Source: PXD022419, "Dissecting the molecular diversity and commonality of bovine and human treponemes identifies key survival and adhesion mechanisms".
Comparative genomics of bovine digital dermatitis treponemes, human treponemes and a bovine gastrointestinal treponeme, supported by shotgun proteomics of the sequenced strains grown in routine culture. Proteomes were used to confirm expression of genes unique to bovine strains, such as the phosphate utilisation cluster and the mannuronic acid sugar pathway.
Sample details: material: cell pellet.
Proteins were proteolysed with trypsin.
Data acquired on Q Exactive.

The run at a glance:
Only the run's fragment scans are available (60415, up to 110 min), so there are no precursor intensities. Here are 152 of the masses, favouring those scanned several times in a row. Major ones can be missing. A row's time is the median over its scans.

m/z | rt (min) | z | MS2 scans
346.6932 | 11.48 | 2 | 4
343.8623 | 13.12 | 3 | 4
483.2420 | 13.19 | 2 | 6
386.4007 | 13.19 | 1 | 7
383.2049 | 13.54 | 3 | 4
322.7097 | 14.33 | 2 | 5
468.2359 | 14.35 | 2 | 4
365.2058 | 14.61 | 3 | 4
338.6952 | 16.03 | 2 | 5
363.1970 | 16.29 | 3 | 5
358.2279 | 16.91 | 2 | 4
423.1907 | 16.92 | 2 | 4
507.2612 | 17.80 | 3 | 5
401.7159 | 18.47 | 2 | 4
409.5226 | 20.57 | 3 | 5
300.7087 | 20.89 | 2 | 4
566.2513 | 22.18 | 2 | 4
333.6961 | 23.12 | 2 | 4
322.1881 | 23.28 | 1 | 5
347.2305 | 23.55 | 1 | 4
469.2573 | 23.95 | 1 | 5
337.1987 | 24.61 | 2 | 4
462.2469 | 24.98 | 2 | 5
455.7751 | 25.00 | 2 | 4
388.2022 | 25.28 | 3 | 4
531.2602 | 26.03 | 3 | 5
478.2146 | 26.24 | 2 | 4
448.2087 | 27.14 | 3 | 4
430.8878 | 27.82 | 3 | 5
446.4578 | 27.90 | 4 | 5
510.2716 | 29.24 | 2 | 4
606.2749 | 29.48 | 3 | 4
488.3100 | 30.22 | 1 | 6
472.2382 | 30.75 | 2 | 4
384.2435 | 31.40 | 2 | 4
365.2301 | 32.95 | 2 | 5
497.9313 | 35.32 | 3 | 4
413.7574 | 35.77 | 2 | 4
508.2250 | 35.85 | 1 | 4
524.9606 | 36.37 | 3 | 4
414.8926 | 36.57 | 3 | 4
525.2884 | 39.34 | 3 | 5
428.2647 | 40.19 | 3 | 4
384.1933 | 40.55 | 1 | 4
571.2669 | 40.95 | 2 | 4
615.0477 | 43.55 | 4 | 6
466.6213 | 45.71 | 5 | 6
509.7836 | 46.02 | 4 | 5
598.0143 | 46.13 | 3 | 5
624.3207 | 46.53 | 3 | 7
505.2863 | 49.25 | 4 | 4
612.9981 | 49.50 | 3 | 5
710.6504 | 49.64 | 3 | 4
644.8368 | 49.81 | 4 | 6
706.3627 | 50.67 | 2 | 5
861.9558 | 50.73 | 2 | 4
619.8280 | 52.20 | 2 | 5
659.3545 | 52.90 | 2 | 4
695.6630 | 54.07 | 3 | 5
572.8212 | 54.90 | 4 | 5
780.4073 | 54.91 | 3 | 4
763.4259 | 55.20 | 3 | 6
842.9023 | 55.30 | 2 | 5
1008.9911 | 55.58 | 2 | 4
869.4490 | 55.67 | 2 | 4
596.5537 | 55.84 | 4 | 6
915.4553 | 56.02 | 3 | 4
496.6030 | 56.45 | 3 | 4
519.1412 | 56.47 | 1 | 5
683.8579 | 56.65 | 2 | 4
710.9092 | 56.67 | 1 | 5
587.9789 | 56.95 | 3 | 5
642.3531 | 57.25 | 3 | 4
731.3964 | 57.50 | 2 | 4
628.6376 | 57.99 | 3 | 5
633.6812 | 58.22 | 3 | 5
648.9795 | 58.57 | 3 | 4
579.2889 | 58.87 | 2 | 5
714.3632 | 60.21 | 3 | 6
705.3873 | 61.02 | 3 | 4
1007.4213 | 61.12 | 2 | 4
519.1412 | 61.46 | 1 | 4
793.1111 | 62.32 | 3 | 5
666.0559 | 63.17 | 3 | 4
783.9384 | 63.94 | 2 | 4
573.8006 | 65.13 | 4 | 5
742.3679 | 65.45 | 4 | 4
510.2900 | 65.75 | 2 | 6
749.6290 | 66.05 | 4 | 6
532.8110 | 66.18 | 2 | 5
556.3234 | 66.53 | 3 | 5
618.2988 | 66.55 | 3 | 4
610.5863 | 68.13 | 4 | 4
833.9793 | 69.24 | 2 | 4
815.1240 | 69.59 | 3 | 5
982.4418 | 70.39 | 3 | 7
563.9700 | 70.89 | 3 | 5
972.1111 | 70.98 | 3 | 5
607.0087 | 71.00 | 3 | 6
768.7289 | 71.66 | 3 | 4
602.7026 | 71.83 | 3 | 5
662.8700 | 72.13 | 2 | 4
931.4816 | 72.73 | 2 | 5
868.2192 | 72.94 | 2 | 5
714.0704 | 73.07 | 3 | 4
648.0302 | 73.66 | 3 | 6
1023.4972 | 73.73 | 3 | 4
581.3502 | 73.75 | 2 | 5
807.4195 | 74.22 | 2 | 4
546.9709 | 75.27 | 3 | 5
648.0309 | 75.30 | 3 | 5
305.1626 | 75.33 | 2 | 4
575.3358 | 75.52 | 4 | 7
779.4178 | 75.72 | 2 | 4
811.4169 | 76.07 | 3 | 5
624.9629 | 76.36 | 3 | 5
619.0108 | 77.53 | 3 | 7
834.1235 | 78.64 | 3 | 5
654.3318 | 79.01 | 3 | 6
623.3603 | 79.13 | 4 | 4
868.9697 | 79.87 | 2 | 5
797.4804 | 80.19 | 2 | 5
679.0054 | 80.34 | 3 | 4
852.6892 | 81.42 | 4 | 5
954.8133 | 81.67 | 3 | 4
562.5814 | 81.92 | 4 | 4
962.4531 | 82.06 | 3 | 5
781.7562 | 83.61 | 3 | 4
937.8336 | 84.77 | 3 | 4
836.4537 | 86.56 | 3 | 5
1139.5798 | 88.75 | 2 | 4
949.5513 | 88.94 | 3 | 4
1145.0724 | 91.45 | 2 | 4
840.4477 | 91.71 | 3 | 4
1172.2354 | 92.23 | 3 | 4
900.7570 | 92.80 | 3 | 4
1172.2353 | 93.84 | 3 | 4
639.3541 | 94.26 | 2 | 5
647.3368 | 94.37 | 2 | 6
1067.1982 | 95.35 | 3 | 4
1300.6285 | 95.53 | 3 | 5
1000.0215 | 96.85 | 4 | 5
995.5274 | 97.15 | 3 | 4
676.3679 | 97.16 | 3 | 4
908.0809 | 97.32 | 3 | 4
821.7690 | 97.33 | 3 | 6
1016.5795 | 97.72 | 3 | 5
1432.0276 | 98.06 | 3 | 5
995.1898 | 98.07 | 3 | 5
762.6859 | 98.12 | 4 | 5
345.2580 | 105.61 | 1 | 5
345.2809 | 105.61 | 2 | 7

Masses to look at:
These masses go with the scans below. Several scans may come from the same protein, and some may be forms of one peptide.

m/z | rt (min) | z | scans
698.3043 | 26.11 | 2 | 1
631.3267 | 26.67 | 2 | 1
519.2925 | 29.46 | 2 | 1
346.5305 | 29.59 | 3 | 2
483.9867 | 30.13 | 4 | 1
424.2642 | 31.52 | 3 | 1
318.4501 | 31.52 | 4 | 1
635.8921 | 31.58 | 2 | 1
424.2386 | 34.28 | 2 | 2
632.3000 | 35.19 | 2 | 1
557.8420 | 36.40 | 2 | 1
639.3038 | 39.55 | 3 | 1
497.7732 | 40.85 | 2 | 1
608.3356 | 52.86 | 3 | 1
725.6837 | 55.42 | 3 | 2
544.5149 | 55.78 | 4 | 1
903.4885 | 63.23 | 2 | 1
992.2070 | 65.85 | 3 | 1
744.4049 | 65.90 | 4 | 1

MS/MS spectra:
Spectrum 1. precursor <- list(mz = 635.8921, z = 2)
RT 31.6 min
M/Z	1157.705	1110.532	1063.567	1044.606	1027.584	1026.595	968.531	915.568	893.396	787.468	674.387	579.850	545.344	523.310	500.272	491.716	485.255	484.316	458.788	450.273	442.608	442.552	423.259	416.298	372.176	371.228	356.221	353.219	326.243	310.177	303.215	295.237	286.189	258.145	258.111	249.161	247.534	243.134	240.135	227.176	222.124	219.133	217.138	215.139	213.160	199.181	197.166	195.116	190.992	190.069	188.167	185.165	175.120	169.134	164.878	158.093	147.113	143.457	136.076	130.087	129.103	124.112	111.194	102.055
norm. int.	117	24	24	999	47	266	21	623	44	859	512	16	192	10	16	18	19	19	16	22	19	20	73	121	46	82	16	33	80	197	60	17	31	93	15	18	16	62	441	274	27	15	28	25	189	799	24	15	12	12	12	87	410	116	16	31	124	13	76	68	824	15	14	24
Peak annotations: 175.120 y1 +R, 303.215 y2 +K, 416.298 y3 +I, 545.344 y4 +E, 674.387 y5 +E, 787.468 y6 +I, 915.568 y7 +K, 1044.606 y8 +E, 1157.705 y9 +I, 227.176 b2 +LI, 356.221 b3 +E, 484.316 b4 +K, 158.093 y1-NH3, 286.189 y2-NH3, 1026.595 y8-H2O, 1027.584 y8-NH3, 199.181 a2, 215.139 internal IE-CO, 240.135 internal EK-H2O, 243.134 internal IE, 258.145 internal EK, 353.219 internal IEK-H2O, 371.228 internal IEK, 372.176 internal IEE, 500.272 internal EKIE, 102.055 imm E
Top candidate: LIEKIEEIKR
Match probability: 99%
Source protein: Aldehyde-alcohol dehydrogenase (adhE, A0A0B7H3C5, Treponema phagedenis)

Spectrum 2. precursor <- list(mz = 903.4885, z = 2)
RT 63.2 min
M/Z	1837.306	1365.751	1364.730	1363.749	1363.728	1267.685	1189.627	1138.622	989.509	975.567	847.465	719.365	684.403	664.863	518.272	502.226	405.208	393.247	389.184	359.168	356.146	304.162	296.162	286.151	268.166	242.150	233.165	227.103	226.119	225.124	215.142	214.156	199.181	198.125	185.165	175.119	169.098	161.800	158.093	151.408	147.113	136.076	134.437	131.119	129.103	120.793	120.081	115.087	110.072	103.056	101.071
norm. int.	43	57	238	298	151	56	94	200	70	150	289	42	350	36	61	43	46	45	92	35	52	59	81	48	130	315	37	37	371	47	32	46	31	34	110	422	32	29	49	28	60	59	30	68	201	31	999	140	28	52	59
Peak annotations: 175.119 y1 +R, 304.162 y2 +E, 684.403 y6, 847.465 y7 +Y, 975.567 y8 +K, 1138.622 y9 +Y, 1363.728 y11 +PQ, 296.162 b3 +[Gln->pyro-Glu]-QAI, 158.093 y1-NH3, 286.151 y2-H2O, 268.166 a3, 198.125 internal PQ-CO, 226.119 internal PQ, 389.184 internal PQY, 101.071 imm Q, 120.081 imm F, 136.076 imm Y, 1364.730 y11 isotope
Top candidate: [Gln->pyro-Glu]-QAIFPQYKYPVALER
Match probability: 98%
Source protein: Aldehyde-alcohol dehydrogenase (adhE, A0A0B7H3C5, Treponema phagedenis)

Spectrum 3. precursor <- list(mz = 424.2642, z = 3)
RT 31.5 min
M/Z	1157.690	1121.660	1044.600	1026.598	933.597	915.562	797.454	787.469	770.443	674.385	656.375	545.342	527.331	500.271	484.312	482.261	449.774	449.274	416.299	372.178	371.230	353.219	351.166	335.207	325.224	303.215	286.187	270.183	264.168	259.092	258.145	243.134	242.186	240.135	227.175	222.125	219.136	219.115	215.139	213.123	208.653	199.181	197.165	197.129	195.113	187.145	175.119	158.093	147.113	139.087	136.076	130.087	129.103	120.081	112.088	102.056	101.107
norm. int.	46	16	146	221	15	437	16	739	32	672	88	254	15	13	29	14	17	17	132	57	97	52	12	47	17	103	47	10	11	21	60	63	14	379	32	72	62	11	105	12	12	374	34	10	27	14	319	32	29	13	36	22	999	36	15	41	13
Same neutral mass as scan 1, at another charge and at about the same time. Shared peaks include scan 1's y2, y3, y4, y5, y6, y7, y8 and y9.
Peak annotations: 175.119 y1 +R, 303.215 y2 +K, 416.299 y3 +I, 208.653 y3++, 545.342 y4 +E, 674.385 y5 +E, 787.469 y6 +I, 915.562 y7 +K, 1044.600 y8 +E, 1157.690 y9 +I, 227.175 b2 +LI, 484.312 b4 +EK, 158.093 y1-NH3, 286.187 y2-NH3, 527.331 y4-H2O, 264.168 y4-H2O++, 656.375 y5-H2O, 770.443 y6-NH3, 449.774 y7-NH3++, 1026.598 y8-H2O, 199.181 a2, 215.139 internal IE-CO, 240.135 internal EK-H2O, 242.186 internal KI, 243.134 internal IE, 258.145 internal EK, 259.092 internal EE, 353.219 internal IEK-H2O, 371.230 internal IEK, 372.178 internal IEE, 500.271 internal EKIE, 101.107 imm K, 102.056 imm E, 112.088 imm R-NH3
Top candidate: LIEKIEEIKR
Match probability: 99%
Source protein: Aldehyde-alcohol dehydrogenase (adhE, A0A0B7H3C5, Treponema phagedenis)

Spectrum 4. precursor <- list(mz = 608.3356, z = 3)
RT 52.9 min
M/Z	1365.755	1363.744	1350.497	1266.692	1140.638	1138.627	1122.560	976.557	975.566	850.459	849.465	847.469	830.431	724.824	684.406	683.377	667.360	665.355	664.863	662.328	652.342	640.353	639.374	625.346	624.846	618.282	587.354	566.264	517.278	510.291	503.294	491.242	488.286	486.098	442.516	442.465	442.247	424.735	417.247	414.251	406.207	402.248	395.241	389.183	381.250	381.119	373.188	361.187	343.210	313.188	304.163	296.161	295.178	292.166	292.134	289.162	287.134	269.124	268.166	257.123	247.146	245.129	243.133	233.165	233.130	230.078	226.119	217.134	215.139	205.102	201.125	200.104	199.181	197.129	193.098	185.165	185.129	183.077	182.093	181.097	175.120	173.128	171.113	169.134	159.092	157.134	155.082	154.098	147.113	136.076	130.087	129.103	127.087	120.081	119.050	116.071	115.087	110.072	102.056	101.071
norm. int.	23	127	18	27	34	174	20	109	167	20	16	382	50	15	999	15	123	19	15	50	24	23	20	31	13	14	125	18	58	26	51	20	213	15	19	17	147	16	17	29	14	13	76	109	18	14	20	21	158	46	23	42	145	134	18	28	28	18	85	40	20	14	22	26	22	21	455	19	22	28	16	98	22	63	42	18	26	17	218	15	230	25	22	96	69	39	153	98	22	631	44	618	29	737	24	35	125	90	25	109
Against scan 2, this peptide measures about 17.02 Da heavier. Recurring here: that scan's y1, y2, y6, y7, y8, y9 and y11. Moved by the same mass: scan 2's b3 to 313.188.
Peak annotations: 175.120 y1 +R, 304.163 y2 +E, 417.247 y3 +L, 488.286 y4 +A, 587.354 y5 +V, 684.406 y6 +P, 847.469 y7 +Y, 975.566 y8 +K, 1138.627 y9 +Y, 1266.692 y10 +Q, 1363.744 y11 +P, 200.104 b2 +QA, 313.188 b3 +I, 287.134 y2-NH3, 624.846 y10-H2O++, 182.093 b2-H2O, 183.077 b2-NH3, 295.178 b3-H2O, 296.161 b3-NH3, 442.247 b4-H2O, 667.360 b6-H2O, 830.431 b7-H2O, 1122.560 b9-NH3, 101.071 a1, 157.134 internal AI-CO, 169.134 internal PV-CO, 171.113 internal VA, 185.129 internal AI, 197.129 internal PV, 215.139 internal LE-CO, 217.134 internal FP-CO, 226.119 internal PQ, 243.133 internal LE, 245.129 internal FP, 268.166 internal PVA, 292.166 internal YK, 373.188 internal FPQ, 381.250 internal PVAL, 389.183 internal PQY, 510.291 internal PVALE, 517.278 internal PQYK, 102.056 imm E, 120.081 imm F, 136.076 imm Y
Top candidate: QAIFPQYKYPVALER
Match probability: 99%
Source protein: Aldehyde-alcohol dehydrogenase (adhE, A0A0B7H3C5, Treponema phagedenis)
Probably co-isolated: DNWKFDPYEGYEDEHTIGGR (4+), giving 230.078 b2, 289.162 y3, 402.248 y4, 503.294 y5, 640.353 y6

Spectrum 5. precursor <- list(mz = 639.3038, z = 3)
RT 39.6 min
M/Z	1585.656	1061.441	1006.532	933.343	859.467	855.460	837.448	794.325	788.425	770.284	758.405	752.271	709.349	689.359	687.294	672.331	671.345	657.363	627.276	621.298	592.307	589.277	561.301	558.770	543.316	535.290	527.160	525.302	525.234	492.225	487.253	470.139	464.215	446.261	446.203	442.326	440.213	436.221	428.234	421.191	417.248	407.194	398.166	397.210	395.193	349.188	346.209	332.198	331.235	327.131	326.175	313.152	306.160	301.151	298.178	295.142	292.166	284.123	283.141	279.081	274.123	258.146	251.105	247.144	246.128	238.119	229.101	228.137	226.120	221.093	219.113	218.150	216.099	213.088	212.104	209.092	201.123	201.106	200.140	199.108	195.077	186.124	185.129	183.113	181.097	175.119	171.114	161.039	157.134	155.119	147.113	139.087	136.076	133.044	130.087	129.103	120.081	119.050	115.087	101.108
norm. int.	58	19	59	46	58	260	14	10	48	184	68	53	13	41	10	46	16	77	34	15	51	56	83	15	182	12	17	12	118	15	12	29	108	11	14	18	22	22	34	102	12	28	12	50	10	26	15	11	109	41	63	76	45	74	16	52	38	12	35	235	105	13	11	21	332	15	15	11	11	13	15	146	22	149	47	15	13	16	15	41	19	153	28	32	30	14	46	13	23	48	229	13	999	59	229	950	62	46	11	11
Peak annotations: 147.113 y1 +K, 218.150 y2 +A, 331.235 y3 +I, 446.261 y4 +D, 543.316 y5 +P, 657.363 y6 +N, 758.405 y7 +T, 855.460 y8 +P, 428.234 y8++, 470.139 b3 +C[Pyro-carbamidomethyl]YY, 527.160 b4 +G, 770.284 b6 +KD, 933.343 b7 +Y, 1061.441 b8 +K, 687.294 b11++ +PTN, 1585.656 b13 +PD, 129.103 y1-H2O, 130.087 y1-NH3, 200.140 y2-H2O, 201.123 y2-NH3, 525.302 y5-H2O, 837.448 y8-H2O, 752.271 b6-H2O, 279.081 a2, 157.134 internal IA-CO, 171.114 internal PT-CO, 181.097 internal PT-H2O, 185.129 internal IA, 186.124 internal GK, 199.108 internal PT, 212.104 internal NP, 213.088 internal PD, 216.099 internal TN, 221.093 internal YG, 292.166 internal YK, 295.142 internal PTN-H2O, 301.151 internal GKD, 313.152 internal PTN, 327.131 internal NPD, 349.188 internal YGK, 397.210 internal PDIA, 407.194 internal KDY, 440.213 internal NPDI, 464.215 internal YGKD, 525.234 internal PTNPD, 535.290 internal KDYK, 101.108 imm K, 136.076 imm Y
Top candidate: C[Pyro-carbamidomethyl]YYGKDYKPTNPDIAK
Match probability: 70%
Source protein: Aldehyde-alcohol dehydrogenase (adhE, A0A0B7H3C5, Treponema phagedenis), if the peptide is right

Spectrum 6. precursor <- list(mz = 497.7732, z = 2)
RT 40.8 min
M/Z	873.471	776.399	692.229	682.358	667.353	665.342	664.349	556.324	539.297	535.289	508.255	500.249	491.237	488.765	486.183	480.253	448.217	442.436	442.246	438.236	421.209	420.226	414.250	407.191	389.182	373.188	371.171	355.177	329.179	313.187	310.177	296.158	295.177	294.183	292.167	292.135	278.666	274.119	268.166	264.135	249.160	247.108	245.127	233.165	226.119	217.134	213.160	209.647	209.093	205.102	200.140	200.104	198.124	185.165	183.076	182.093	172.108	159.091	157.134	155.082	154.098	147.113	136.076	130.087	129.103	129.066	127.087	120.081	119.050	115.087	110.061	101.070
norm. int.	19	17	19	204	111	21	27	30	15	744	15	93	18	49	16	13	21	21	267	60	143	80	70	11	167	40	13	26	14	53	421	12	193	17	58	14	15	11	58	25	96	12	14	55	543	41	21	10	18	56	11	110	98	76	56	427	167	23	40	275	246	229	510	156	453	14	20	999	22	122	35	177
Compared with scan 4, this peptide measures about 828.45 Da lighter. Recurring here: that scan's b2 and b3. Shifted by that mass: that scan's y8 to 147.113 (y1 here), y9 to 310.177 (y2 here), y10 to 438.236 (y3 here), y11 to 535.289 (y4 here).
Peak annotations: 147.113 y1 +K, 310.177 y2 +Y, 438.236 y3 +Q, 535.289 y4 +P, 682.358 y5 +F, 200.104 b2 +QA, 313.187 b3 +I, 129.103 y1-H2O, 130.087 y1-NH3, 292.167 y2-H2O, 420.226 y3-H2O, 421.209 y3-NH3, 182.093 b2-H2O, 183.076 b2-NH3, 295.177 b3-H2O, 296.158 b3-NH3, 442.246 b4-H2O, 539.297 b5-H2O, 667.353 b6-H2O, 101.070 a1, 172.108 a2, 488.765 prec-H2O++, 198.124 internal PQ-CO, 217.134 internal FP-CO, 226.119 internal PQ, 245.127 internal FP, 373.188 internal FPQ, 389.182 internal PQY, 120.081 imm F, 136.076 imm Y
Top candidate: QAIFPQYK
Match probability: 99%
Source protein: Aldehyde-alcohol dehydrogenase (adhE, A0A0B7H3C5, Treponema phagedenis)

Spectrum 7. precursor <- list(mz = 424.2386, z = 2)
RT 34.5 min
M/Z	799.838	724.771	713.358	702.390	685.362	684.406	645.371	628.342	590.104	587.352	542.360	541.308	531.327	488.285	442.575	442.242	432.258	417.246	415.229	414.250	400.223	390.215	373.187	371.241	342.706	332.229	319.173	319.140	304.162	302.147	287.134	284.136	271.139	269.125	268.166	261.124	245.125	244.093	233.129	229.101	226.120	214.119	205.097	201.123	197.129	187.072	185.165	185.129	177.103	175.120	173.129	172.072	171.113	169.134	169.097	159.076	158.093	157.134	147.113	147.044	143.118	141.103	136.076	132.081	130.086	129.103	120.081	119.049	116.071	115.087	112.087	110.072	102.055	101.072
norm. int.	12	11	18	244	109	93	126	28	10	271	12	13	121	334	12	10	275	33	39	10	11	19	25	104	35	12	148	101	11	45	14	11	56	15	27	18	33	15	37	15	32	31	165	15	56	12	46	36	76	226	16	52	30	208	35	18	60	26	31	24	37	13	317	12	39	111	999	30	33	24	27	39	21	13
Against scan 4, this peptide measures about 975.52 Da lighter. The peaks in common include that scan's y1, y2, y3, y4, y5 and y6.
Peak annotations: 175.120 y1 +R, 304.162 y2 +E, 417.246 y3 +L, 488.285 y4 +A, 587.352 y5 +V, 684.406 y6 +P, 342.706 y6++, 261.124 b2 +YP, 158.093 y1-NH3, 287.134 y2-NH3, 400.223 y3-NH3, 233.129 a2, 415.229 prec-H2O++, 268.166 internal PVA, 102.055 imm E, 112.087 imm R-NH3, 136.076 imm Y
Top candidate: YPVALER
Match probability: 99%
Source protein: Aldehyde-alcohol dehydrogenase (adhE, A0A0B7H3C5, Treponema phagedenis)
Probably co-isolated: FGNVLGSR (2+), giving 205.097 b2, 319.140 b3, 319.173 y3, 432.258 y4, 531.327 y5, 645.371 y6, 702.390 y7

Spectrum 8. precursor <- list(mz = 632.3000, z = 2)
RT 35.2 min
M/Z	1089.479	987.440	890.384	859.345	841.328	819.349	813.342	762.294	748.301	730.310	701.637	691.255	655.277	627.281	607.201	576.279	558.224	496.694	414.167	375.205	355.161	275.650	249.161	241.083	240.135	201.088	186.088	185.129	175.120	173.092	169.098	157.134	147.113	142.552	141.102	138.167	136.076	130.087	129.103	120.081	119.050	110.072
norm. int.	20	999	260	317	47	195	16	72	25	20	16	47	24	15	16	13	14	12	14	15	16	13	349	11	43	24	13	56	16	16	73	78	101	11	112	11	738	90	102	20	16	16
Peak annotations: 147.113 y1 +K, 355.161 y3 +GE[Cation:Na], 748.301 y6 +YTE, 819.349 y7 +A, 890.384 y8 +A, 987.440 y9 +P, 129.103 y1-H2O, 130.087 y1-NH3, 730.310 y6-H2O, 249.161 a2, 141.102 internal PA-CO, 169.098 internal PA, 240.135 internal PAA, 136.076 imm Y
Top candidate: YLPAAYTEGEK with a sodium ion in place of a proton (+21.982 Da); the site is not settled
Match probability: 90%
Source protein: Aldehyde-alcohol dehydrogenase (adhE, A0A0B7H3C5, Treponema phagedenis)

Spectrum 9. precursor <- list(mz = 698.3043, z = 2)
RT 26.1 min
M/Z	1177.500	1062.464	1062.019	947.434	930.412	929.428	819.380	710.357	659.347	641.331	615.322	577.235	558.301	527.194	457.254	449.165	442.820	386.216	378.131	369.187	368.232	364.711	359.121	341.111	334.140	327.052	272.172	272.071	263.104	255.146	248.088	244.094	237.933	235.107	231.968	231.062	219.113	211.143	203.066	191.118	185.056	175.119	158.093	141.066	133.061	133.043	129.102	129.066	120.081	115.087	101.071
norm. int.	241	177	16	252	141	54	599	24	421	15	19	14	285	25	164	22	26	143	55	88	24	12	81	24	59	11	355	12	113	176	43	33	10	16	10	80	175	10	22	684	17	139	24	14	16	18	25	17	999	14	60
Peak annotations: 175.119 y1 +R, 272.172 y2 +P, 386.216 y3 +N, 457.254 y4 +A, 558.301 y5 +T, 659.347 y6 +T, 819.380 y7 +C[Carbamidomethyl], 947.434 y8 +Q, 1062.464 y9 +D, 1177.500 y10 +D, 219.113 b2 +AF, 334.140 b3 +D, 449.165 b4 +D, 158.093 y1-NH3, 255.146 y2-NH3, 369.187 y3-NH3, 929.428 y8-H2O, 930.412 y8-NH3, 191.118 a2, 203.066 internal DD-CO, 231.062 internal DD, 235.107 internal FD-CO, 244.094 internal DQ, 263.104 internal FD, 359.121 internal DDQ, 378.131 internal FDD, 101.071 imm Q, 120.081 imm F, 133.043 imm C(cam)
Top candidate: AFDDQC[Carbamidomethyl]TTANPR
Match probability: 99%
Source protein: Aldehyde-alcohol dehydrogenase (adhE, A0A0B7H3C5, Treponema phagedenis)

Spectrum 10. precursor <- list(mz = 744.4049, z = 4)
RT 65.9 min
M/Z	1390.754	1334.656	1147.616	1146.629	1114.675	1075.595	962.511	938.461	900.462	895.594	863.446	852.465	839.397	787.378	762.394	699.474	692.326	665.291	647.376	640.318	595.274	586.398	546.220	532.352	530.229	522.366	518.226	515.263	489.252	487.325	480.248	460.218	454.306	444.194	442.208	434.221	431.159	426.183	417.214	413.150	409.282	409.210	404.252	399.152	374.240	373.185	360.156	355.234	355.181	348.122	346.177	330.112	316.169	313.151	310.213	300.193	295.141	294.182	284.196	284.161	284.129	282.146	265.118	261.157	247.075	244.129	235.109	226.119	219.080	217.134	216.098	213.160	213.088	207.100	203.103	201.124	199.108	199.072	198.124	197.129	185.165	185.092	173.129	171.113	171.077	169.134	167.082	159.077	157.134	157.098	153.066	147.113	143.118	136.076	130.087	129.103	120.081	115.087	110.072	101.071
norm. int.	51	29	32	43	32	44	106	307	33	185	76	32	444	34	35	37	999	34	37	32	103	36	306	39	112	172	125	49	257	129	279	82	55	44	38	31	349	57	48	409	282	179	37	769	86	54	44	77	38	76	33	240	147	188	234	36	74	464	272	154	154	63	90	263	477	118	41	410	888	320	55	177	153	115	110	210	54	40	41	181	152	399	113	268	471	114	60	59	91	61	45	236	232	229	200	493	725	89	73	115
Peak annotations: 147.113 y1 +K, 404.252 y4 +TGV, 532.352 y5 +K, 647.376 y6 +D, 762.394 y7 +D, 863.446 y8 +T, 962.511 y9 +V, 1075.595 y10 +I, 1146.629 y11 +A, 1390.754 y13 +PF, 171.113 b2 +AV, 284.196 b3 +L, 454.306 b5 +VA, 129.103 y1-H2O, 130.087 y1-NH3, 373.185 y7-NH3++, 143.118 a2, 120.081 imm F
Top candidate: AVLVAIPTTSGTGSEVTPFAIVTDDKTGVK
Match probability: 90%
Source protein: Aldehyde-alcohol dehydrogenase (adhE, A0A0B7H3C5, Treponema phagedenis)
Probably co-isolated: DMTTVVFPDADFK (2+), giving 247.075 b2, 294.182 y2, 348.122 b3, 409.210 y3, 480.248 y4, 595.274 y5, 692.326 y6, 839.397 y7, 938.461 y8

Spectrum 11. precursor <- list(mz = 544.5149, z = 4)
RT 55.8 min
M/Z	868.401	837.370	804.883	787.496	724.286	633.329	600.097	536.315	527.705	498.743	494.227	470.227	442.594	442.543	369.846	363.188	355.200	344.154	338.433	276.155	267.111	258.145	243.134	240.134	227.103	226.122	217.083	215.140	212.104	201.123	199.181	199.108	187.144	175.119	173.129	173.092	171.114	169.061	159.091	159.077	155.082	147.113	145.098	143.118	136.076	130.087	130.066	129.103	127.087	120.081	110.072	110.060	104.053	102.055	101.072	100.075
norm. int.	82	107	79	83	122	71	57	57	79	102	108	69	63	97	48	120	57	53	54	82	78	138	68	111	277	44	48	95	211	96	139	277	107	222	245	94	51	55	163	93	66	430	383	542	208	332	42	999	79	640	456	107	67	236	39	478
Peak annotations: 147.113 y1 +K, 276.155 y2 +E, 363.188 y3 +S, 494.227 y4 +M, 724.286 y6 +DD, 837.370 y7 +L, 868.401 y14++, 173.092 b2 +AT, 129.103 y1-H2O, 130.087 y1-NH3, 258.145 y2-H2O, 130.066 y2-NH3++, 155.082 b2-H2O, 212.104 b3-H2O, 145.098 a2, 355.200 internal PEK, 470.227 internal PEKD, 102.055 imm E, 104.053 imm M, 110.072 imm H, 120.081 imm F
Top candidate: ATGIPEKDFLEHLDDMSEK
Match probability: 90%
Source protein: Aldehyde-alcohol dehydrogenase (adhE, A0A0B7H3C5, Treponema phagedenis)

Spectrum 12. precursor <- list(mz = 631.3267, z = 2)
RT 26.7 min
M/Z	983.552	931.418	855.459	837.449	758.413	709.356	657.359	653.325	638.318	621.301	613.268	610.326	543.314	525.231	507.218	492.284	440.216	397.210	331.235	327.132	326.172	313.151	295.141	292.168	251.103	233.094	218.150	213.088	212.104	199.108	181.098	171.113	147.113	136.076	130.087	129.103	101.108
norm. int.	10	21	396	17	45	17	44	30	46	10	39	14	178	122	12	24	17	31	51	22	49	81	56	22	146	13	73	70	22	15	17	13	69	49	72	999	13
Peak annotations: 147.113 y1 +K, 218.150 y2 +A, 331.235 y3 +I, 543.314 y5 +PD, 657.359 y6 +N, 758.413 y7 +T, 855.459 y8 +P, 983.552 y9 +K, 492.284 y9++, 931.418 b8, 129.103 y1-H2O, 130.087 y1-NH3, 837.449 y8-H2O, 251.103 a2, 171.113 internal PT-CO, 181.098 internal PT-H2O, 199.108 internal PT, 212.104 internal NP, 213.088 internal PD, 292.168 internal YK, 295.141 internal PTN-H2O, 313.151 internal PTN, 326.172 internal PDI, 327.132 internal NPD, 397.210 internal PDIA, 440.216 internal NPDI, 525.231 internal PTNPD, 638.318 internal PTNPDI, 101.108 imm K, 136.076 imm Y
Top candidate: DYKPTNPDIAK
Match probability: 99%
Source protein: Aldehyde-alcohol dehydrogenase (adhE, A0A0B7H3C5, Treponema phagedenis)

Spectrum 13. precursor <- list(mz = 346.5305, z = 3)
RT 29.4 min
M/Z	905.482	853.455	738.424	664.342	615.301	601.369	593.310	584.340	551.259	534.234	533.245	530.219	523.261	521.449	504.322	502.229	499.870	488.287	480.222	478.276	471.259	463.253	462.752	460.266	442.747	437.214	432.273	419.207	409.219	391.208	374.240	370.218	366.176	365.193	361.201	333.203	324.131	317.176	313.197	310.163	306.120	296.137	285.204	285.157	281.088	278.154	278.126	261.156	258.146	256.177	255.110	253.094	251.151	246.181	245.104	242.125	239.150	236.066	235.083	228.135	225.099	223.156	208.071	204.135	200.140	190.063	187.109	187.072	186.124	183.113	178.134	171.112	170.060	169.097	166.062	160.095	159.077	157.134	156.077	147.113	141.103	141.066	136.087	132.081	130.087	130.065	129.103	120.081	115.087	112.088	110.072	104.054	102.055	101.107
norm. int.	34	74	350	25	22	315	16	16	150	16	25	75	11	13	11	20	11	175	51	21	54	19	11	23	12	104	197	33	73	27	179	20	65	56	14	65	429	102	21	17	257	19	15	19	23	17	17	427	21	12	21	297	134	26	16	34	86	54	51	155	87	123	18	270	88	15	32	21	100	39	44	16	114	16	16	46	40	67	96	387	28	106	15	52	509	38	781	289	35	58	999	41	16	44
Peak annotations: 147.113 y1 +K, 204.135 y2 +G, 261.156 y3 +G, 374.240 y4 +L, 488.287 y5 +N, 601.369 y6 +L, 738.424 y7 +H, 853.455 y8 +D, 285.157 y8+++, 462.752 y9++ +A, 437.214 b4, 664.342 b6 +LN, 129.103 y1-H2O, 130.087 y1-NH3, 186.124 y2-H2O, 187.109 y2-NH3, 471.259 y5-NH3, 584.340 y6-NH3, 361.201 y7-NH3++, 419.207 b4-H2O, 409.219 b8-NH3++, 157.134 a2, 159.077 internal AD-CO, 171.112 internal LG, 187.072 internal AD, 200.140 internal LN-CO, 223.156 internal HL-CO, 225.099 internal DH-CO, 228.135 internal LN, 251.151 internal HL, 253.094 internal DH, 324.131 internal ADH, 365.193 internal HLN, 366.176 internal DHL, 478.276 internal HLNL, 480.222 internal DHLN, 101.107 imm K, 110.072 imm H
Top candidate: IADHLNLGGK
Match probability: 99%
Source protein: Aldehyde-alcohol dehydrogenase (adhE, A0A0B7H3C5, Treponema phagedenis)

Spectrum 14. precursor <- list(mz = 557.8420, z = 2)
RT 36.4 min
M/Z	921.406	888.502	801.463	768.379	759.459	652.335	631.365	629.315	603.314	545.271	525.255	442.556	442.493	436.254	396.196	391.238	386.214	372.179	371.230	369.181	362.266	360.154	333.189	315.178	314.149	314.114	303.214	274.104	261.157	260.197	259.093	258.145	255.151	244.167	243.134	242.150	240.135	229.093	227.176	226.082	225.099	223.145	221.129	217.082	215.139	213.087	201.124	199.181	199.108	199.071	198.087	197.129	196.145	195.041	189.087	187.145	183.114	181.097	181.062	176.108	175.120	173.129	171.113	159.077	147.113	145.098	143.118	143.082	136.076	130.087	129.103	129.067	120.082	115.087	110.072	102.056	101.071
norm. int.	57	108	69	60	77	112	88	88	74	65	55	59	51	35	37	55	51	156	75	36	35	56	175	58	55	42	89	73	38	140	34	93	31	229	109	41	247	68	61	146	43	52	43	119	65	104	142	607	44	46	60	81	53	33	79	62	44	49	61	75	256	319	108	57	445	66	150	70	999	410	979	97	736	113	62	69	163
Relative to scan 1, this peptide measures about 156.10 Da lighter. Recurring here: that scan's b2. Moved by the same mass: scan 1's y2 to 147.113 (y1 here), y3 to 260.197 (y2 here), y6 to 631.365 (y5 here), y7 to 759.459 (y6 here), y8 to 888.502 (y7 here).
Peak annotations: 147.113 y1 +K, 260.197 y2 +I, 631.365 y5 +IEE, 759.459 y6 +K, 888.502 y7 +E, 227.176 b2 +LI, 129.103 y1-H2O, 130.087 y1-NH3, 371.230 y3-H2O, 199.181 a2, 102.056 imm E
Top candidate: LIEKIEEIK
Match probability: 70%
Source protein: Aldehyde-alcohol dehydrogenase (adhE, A0A0B7H3C5, Treponema phagedenis), if the peptide is right

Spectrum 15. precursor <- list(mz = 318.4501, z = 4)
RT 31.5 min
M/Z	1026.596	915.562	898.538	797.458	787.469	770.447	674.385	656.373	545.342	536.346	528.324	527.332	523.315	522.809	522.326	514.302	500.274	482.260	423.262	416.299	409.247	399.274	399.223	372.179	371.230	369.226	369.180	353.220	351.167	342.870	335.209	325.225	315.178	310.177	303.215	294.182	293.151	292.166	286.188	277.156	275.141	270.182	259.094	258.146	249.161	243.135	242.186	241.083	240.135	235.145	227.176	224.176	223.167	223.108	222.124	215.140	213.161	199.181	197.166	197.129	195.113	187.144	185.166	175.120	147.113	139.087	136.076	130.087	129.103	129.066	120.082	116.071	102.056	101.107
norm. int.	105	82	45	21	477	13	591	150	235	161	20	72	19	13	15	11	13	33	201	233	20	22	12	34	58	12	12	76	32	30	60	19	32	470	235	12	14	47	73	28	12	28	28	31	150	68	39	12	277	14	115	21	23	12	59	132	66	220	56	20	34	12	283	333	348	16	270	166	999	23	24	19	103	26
The same neutral mass as scan 3, in a different charge state and at about the same time. Shared peaks include that scan's b2, y1, y2, y3, y4, y5, y6 and y7.
Peak annotations: 175.120 y1 +R, 303.215 y2 +K, 416.299 y3 +I, 545.342 y4 +E, 674.385 y5 +E, 787.469 y6 +I, 915.562 y7 +K, 522.809 y8++ +E, 227.176 b2 +LI, 286.188 y2-NH3, 399.274 y3-NH3, 527.332 y4-H2O, 656.373 y5-H2O, 770.447 y6-NH3, 898.538 y7-NH3, 1026.596 y8-H2O, 199.181 a2, 353.220 internal IEK-H2O, 371.230 internal IEK, 372.179 internal IEE, 500.274 internal EKIE, 101.107 imm K, 102.056 imm E
Top candidate: LIEKIEEIKR
Match probability: 99%
Source protein: Aldehyde-alcohol dehydrogenase (adhE, A0A0B7H3C5, Treponema phagedenis)

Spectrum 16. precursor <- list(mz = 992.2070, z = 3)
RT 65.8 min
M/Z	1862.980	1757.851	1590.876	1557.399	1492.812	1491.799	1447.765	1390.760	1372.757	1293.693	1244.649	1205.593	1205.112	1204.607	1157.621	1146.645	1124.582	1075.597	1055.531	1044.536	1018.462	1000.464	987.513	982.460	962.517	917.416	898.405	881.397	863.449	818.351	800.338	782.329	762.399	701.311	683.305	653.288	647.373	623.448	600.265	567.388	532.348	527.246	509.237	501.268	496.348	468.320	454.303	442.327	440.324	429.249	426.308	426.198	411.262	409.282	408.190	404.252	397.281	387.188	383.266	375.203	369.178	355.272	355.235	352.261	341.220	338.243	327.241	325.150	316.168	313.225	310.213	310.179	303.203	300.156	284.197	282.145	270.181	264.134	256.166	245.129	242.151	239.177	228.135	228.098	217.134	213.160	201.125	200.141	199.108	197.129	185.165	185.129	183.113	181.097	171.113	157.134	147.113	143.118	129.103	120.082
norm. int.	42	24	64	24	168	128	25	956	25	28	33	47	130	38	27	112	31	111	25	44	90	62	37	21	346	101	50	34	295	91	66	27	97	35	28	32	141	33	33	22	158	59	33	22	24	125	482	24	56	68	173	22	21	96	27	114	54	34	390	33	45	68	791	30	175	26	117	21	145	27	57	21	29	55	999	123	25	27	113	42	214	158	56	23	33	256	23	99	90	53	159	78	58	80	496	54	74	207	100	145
Same neutral mass as scan 10, at another charge and at about the same time. The peaks in common include scan 10's y5, y6, y7, y8, y9, y10, y11 and y13.
Peak annotations: 147.113 y1 +K, 303.203 y3 +GV, 404.252 y4 +T, 532.348 y5 +K, 647.373 y6 +D, 762.399 y7 +D, 863.449 y8 +T, 962.517 y9 +V, 1075.597 y10 +I, 1146.645 y11 +A, 1390.760 y13 +PF, 1491.799 y14 +T, 1590.876 y15 +V, 1204.607 y24++, 171.113 b2 +AV, 284.197 b3 +L, 383.266 b4 +V, 454.303 b5 +A, 567.388 b6 +I, 129.103 y1-H2O, 1372.757 y13-H2O, 143.118 a2, 355.272 a4, 426.308 a5, 157.134 internal AI-CO, 181.097 internal PT-H2O, 183.113 internal VT-H2O, 185.129 internal AI, 185.165 internal VL-CO, 199.108 internal PT, 201.125 internal VT, 213.160 internal VL, 217.134 internal PF-CO, 245.129 internal PF, 282.145 internal PTT-H2O, 300.156 internal PTT, 316.168 internal PFA, 387.188 internal PTTS, 397.281 internal LVAI, 429.249 internal PFAI, 120.082 imm F, 1492.812 y14 isotope
Top candidate: AVLVAIPTTSGTGSEVTPFAIVTDDKTGVK
Match probability: 99%
Source protein: Aldehyde-alcohol dehydrogenase (adhE, A0A0B7H3C5, Treponema phagedenis)

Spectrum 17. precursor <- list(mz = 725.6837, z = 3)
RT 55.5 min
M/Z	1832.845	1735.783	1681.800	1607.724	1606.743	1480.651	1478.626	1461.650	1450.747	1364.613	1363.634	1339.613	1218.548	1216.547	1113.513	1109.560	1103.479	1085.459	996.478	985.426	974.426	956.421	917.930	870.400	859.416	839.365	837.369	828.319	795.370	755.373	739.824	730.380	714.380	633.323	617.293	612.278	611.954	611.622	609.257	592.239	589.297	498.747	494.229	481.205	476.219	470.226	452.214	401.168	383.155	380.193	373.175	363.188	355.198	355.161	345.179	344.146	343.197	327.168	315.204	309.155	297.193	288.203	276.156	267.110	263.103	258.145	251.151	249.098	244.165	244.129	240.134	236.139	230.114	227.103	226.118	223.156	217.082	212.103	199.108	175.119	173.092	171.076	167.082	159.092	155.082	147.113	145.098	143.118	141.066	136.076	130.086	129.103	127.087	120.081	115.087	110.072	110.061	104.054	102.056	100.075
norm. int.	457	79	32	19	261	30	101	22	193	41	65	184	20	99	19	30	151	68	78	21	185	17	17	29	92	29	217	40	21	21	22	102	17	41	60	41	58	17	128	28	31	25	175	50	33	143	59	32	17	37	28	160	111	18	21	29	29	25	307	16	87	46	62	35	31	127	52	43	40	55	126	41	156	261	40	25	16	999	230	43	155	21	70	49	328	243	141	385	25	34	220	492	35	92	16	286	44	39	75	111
Same neutral mass as scan 11, at another charge and at about the same time. The peaks in common include scan 11's b2, y1, y2, y3, y4 and y7.
Peak annotations: 147.113 y1 +K, 276.156 y2 +E, 363.188 y3 +S, 494.229 y4 +M, 609.257 y5 +D, 837.369 y7 +LD, 974.426 y8 +H, 1103.479 y9 +E, 1216.547 y10 +L, 1363.634 y11 +F, 739.824 y12++ +D, 1606.743 y13 +K, 1735.783 y14 +E, 1832.845 y15 +P, 173.092 b2 +AT, 230.114 b3 +G, 343.197 b4 +I, 1681.800 b15, 129.103 y1-H2O, 130.086 y1-NH3, 258.145 y2-H2O, 345.179 y3-H2O, 476.219 y4-H2O, 956.421 y8-H2O, 1085.459 y9-H2O, 795.370 y13-NH3++, 155.082 b2-H2O, 212.103 b3-H2O, 145.098 a2, 315.204 a4, 199.108 internal PE-CO, 217.082 internal SE, 223.156 internal HL-CO, 227.103 internal PE, 244.129 internal KD, 249.098 internal EH-H2O, 251.151 internal HL, 263.103 internal DF, 267.110 internal EH, 344.146 internal LDD, 355.161 internal EKD-H2O, 355.198 internal PEK, 373.175 internal EKD, 380.193 internal LEH, 470.226 internal PEKD, 481.205 internal HLDD, 617.293 internal PEKDF, 730.380 internal PEKDFL, 102.056 imm E, 104.054 imm M, 110.072 imm H, 120.081 imm F
Top candidate: ATGIPEKDFLEHLDDMSEK
Match probability: 99%
Source protein: Aldehyde-alcohol dehydrogenase (adhE, A0A0B7H3C5, Treponema phagedenis)

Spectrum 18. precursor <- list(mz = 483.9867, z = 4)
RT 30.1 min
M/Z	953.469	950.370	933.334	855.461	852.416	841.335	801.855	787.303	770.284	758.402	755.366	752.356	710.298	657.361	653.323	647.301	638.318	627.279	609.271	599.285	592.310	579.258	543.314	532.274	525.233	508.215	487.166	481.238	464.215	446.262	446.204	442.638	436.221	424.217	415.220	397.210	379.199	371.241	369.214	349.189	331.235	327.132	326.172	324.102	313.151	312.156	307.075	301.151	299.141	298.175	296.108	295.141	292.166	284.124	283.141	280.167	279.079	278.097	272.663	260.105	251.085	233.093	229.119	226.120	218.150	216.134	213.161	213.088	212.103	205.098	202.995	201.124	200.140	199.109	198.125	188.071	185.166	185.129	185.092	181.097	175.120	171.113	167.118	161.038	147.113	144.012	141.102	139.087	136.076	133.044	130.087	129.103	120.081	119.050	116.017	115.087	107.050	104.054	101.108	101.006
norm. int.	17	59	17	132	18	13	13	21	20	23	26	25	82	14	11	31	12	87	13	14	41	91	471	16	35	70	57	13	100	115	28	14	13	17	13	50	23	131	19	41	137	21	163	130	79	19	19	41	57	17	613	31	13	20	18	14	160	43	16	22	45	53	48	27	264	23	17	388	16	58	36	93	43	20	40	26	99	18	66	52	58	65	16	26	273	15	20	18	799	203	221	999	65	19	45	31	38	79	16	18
Against scan 12, the neutral mass is about 671.28 Da heavier. Shared peaks include that scan's y1, y2, y3, y5, y6, y7 and y8.
Peak annotations: 147.113 y1 +K, 218.150 y2 +A, 331.235 y3 +I, 446.262 y4 +D, 543.314 y5 +P, 657.361 y6 +N, 758.402 y7 +T, 855.461 y8 +P, 324.102 b2 +C[Carbamidomethyl]Y, 487.166 b3 +Y, 787.303 b6 +GKD, 950.370 b7 +Y, 464.215 b11+++, 801.855 b13++ +PD, 129.103 y1-H2O, 130.087 y1-NH3, 200.140 y2-H2O, 201.124 y2-NH3, 770.284 b6-NH3, 579.258 b9-H2O++, 133.044 a1, 296.108 a2, 171.113 internal PT-CO, 181.097 internal PT-H2O, 185.092 internal PD-CO, 185.129 internal IA, 199.109 internal PT, 212.103 internal NP, 213.088 internal PD, 229.119 internal DI, 292.166 internal YK, 295.141 internal PTN-H2O, 299.141 internal YY-CO, 301.151 internal GKD, 313.151 internal PTN, 326.172 internal PDI, 327.132 internal YY, 349.189 internal YGK, 397.210 internal PDIA, 525.233 internal PTNPD, 638.318 internal PTNPDI, 101.108 imm K, 136.076 imm Y
Top candidate: C[Carbamidomethyl]YYGKDYKPTNPDIAK
Match probability: 99%
Source protein: Aldehyde-alcohol dehydrogenase (adhE, A0A0B7H3C5, Treponema phagedenis)

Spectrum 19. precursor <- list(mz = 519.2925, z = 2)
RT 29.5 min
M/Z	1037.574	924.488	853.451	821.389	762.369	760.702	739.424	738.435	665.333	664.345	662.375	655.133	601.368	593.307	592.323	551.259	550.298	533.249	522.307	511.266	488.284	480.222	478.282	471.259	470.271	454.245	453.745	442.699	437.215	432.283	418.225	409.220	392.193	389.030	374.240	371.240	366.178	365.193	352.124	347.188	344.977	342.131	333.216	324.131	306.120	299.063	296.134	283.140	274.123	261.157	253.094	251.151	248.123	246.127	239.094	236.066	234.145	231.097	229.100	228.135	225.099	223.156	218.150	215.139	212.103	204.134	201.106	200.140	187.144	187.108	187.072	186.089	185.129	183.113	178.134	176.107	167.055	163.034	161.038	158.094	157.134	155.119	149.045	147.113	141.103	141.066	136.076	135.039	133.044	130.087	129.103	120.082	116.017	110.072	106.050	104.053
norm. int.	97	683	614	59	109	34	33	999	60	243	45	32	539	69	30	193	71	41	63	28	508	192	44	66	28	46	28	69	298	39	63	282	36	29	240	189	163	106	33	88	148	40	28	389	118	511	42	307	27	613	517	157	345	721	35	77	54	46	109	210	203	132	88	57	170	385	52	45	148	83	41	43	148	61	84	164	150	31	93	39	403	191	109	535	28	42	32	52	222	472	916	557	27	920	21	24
Same neutral mass as scan 13, at another charge and at about the same time. Shared peaks include scan 13's b6, y1, y2, y3, y4, y5, y6 and y8.
Peak annotations: 147.113 y1 +K, 204.134 y2 +G, 261.157 y3 +G, 374.240 y4 +L, 488.284 y5 +N, 601.368 y6 +L, 853.451 y8 +DH, 924.488 y9 +A, 185.129 b2 +IA, 437.215 b4 +DH, 550.298 b5 +L, 664.345 b6 +N, 129.103 y1-H2O, 130.087 y1-NH3, 187.108 y2-NH3, 471.259 y5-NH3, 418.225 y8-H2O++, 453.745 y9-H2O++, 157.134 a2, 409.220 a4, 522.307 a5, 1037.574 prec, 187.072 internal AD, 200.140 internal LN-CO, 223.156 internal HL-CO, 225.099 internal DH-CO, 228.135 internal LN, 251.151 internal HL, 253.094 internal DH, 324.131 internal ADH, 365.193 internal HLN, 366.178 internal DHL, 478.282 internal HLNL, 480.222 internal DHLN, 110.072 imm H
Top candidate: IADHLNLGGK
Match probability: 99%
Source protein: Aldehyde-alcohol dehydrogenase (adhE, A0A0B7H3C5, Treponema phagedenis)

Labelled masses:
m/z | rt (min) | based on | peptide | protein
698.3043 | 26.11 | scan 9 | AFDDQC[Carbamidomethyl]TTANPR | adhE
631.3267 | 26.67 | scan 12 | DYKPTNPDIAK | adhE
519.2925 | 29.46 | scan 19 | IADHLNLGGK | adhE
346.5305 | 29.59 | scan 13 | IADHLNLGGK | adhE
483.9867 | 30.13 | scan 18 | C[Carbamidomethyl]YYGKDYKPTNPDIAK | adhE
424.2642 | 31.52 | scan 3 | LIEKIEEIKR | adhE
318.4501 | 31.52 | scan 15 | LIEKIEEIKR | adhE
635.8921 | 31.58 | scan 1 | LIEKIEEIKR | adhE
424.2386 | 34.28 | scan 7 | YPVALER | adhE
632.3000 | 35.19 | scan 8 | YLPAAYTEGEK, carrying a sodium ion in place of a proton (+21.982 Da) at an undetermined site | adhE
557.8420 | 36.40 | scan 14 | LIEKIEEIK (uncertain) | adhE, if the peptide is right
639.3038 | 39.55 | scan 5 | C[Pyro-carbamidomethyl]YYGKDYKPTNPDIAK (uncertain) | adhE, if the peptide is right
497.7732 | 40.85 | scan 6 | QAIFPQYK | adhE
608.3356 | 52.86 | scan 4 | QAIFPQYKYPVALER | adhE
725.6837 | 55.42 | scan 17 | ATGIPEKDFLEHLDDMSEK | adhE
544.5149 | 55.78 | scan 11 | ATGIPEKDFLEHLDDMSEK | adhE
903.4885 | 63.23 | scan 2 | [Gln->pyro-Glu]-QAIFPQYKYPVALER | adhE
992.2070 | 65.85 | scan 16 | AVLVAIPTTSGTGSEVTPFAIVTDDKTGVK | adhE
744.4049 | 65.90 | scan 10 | AVLVAIPTTSGTGSEVTPFAIVTDDKTGVK | adhE

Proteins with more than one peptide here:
- Scans 1, 2, 3, 4, 6, 7, 8, 9, 10, 11, 12, 13, 15, 16, 17, 18 and 19: 11 peptides of Aldehyde-alcohol dehydrogenase (adhE, A0A0B7H3C5, Treponema phagedenis). These scans cover residues 587-616, 682-692, 757-771, 775-784, 793-802, 812-842 and 856-871 of its 884 residues. Scans 5 and 14 may belong here too.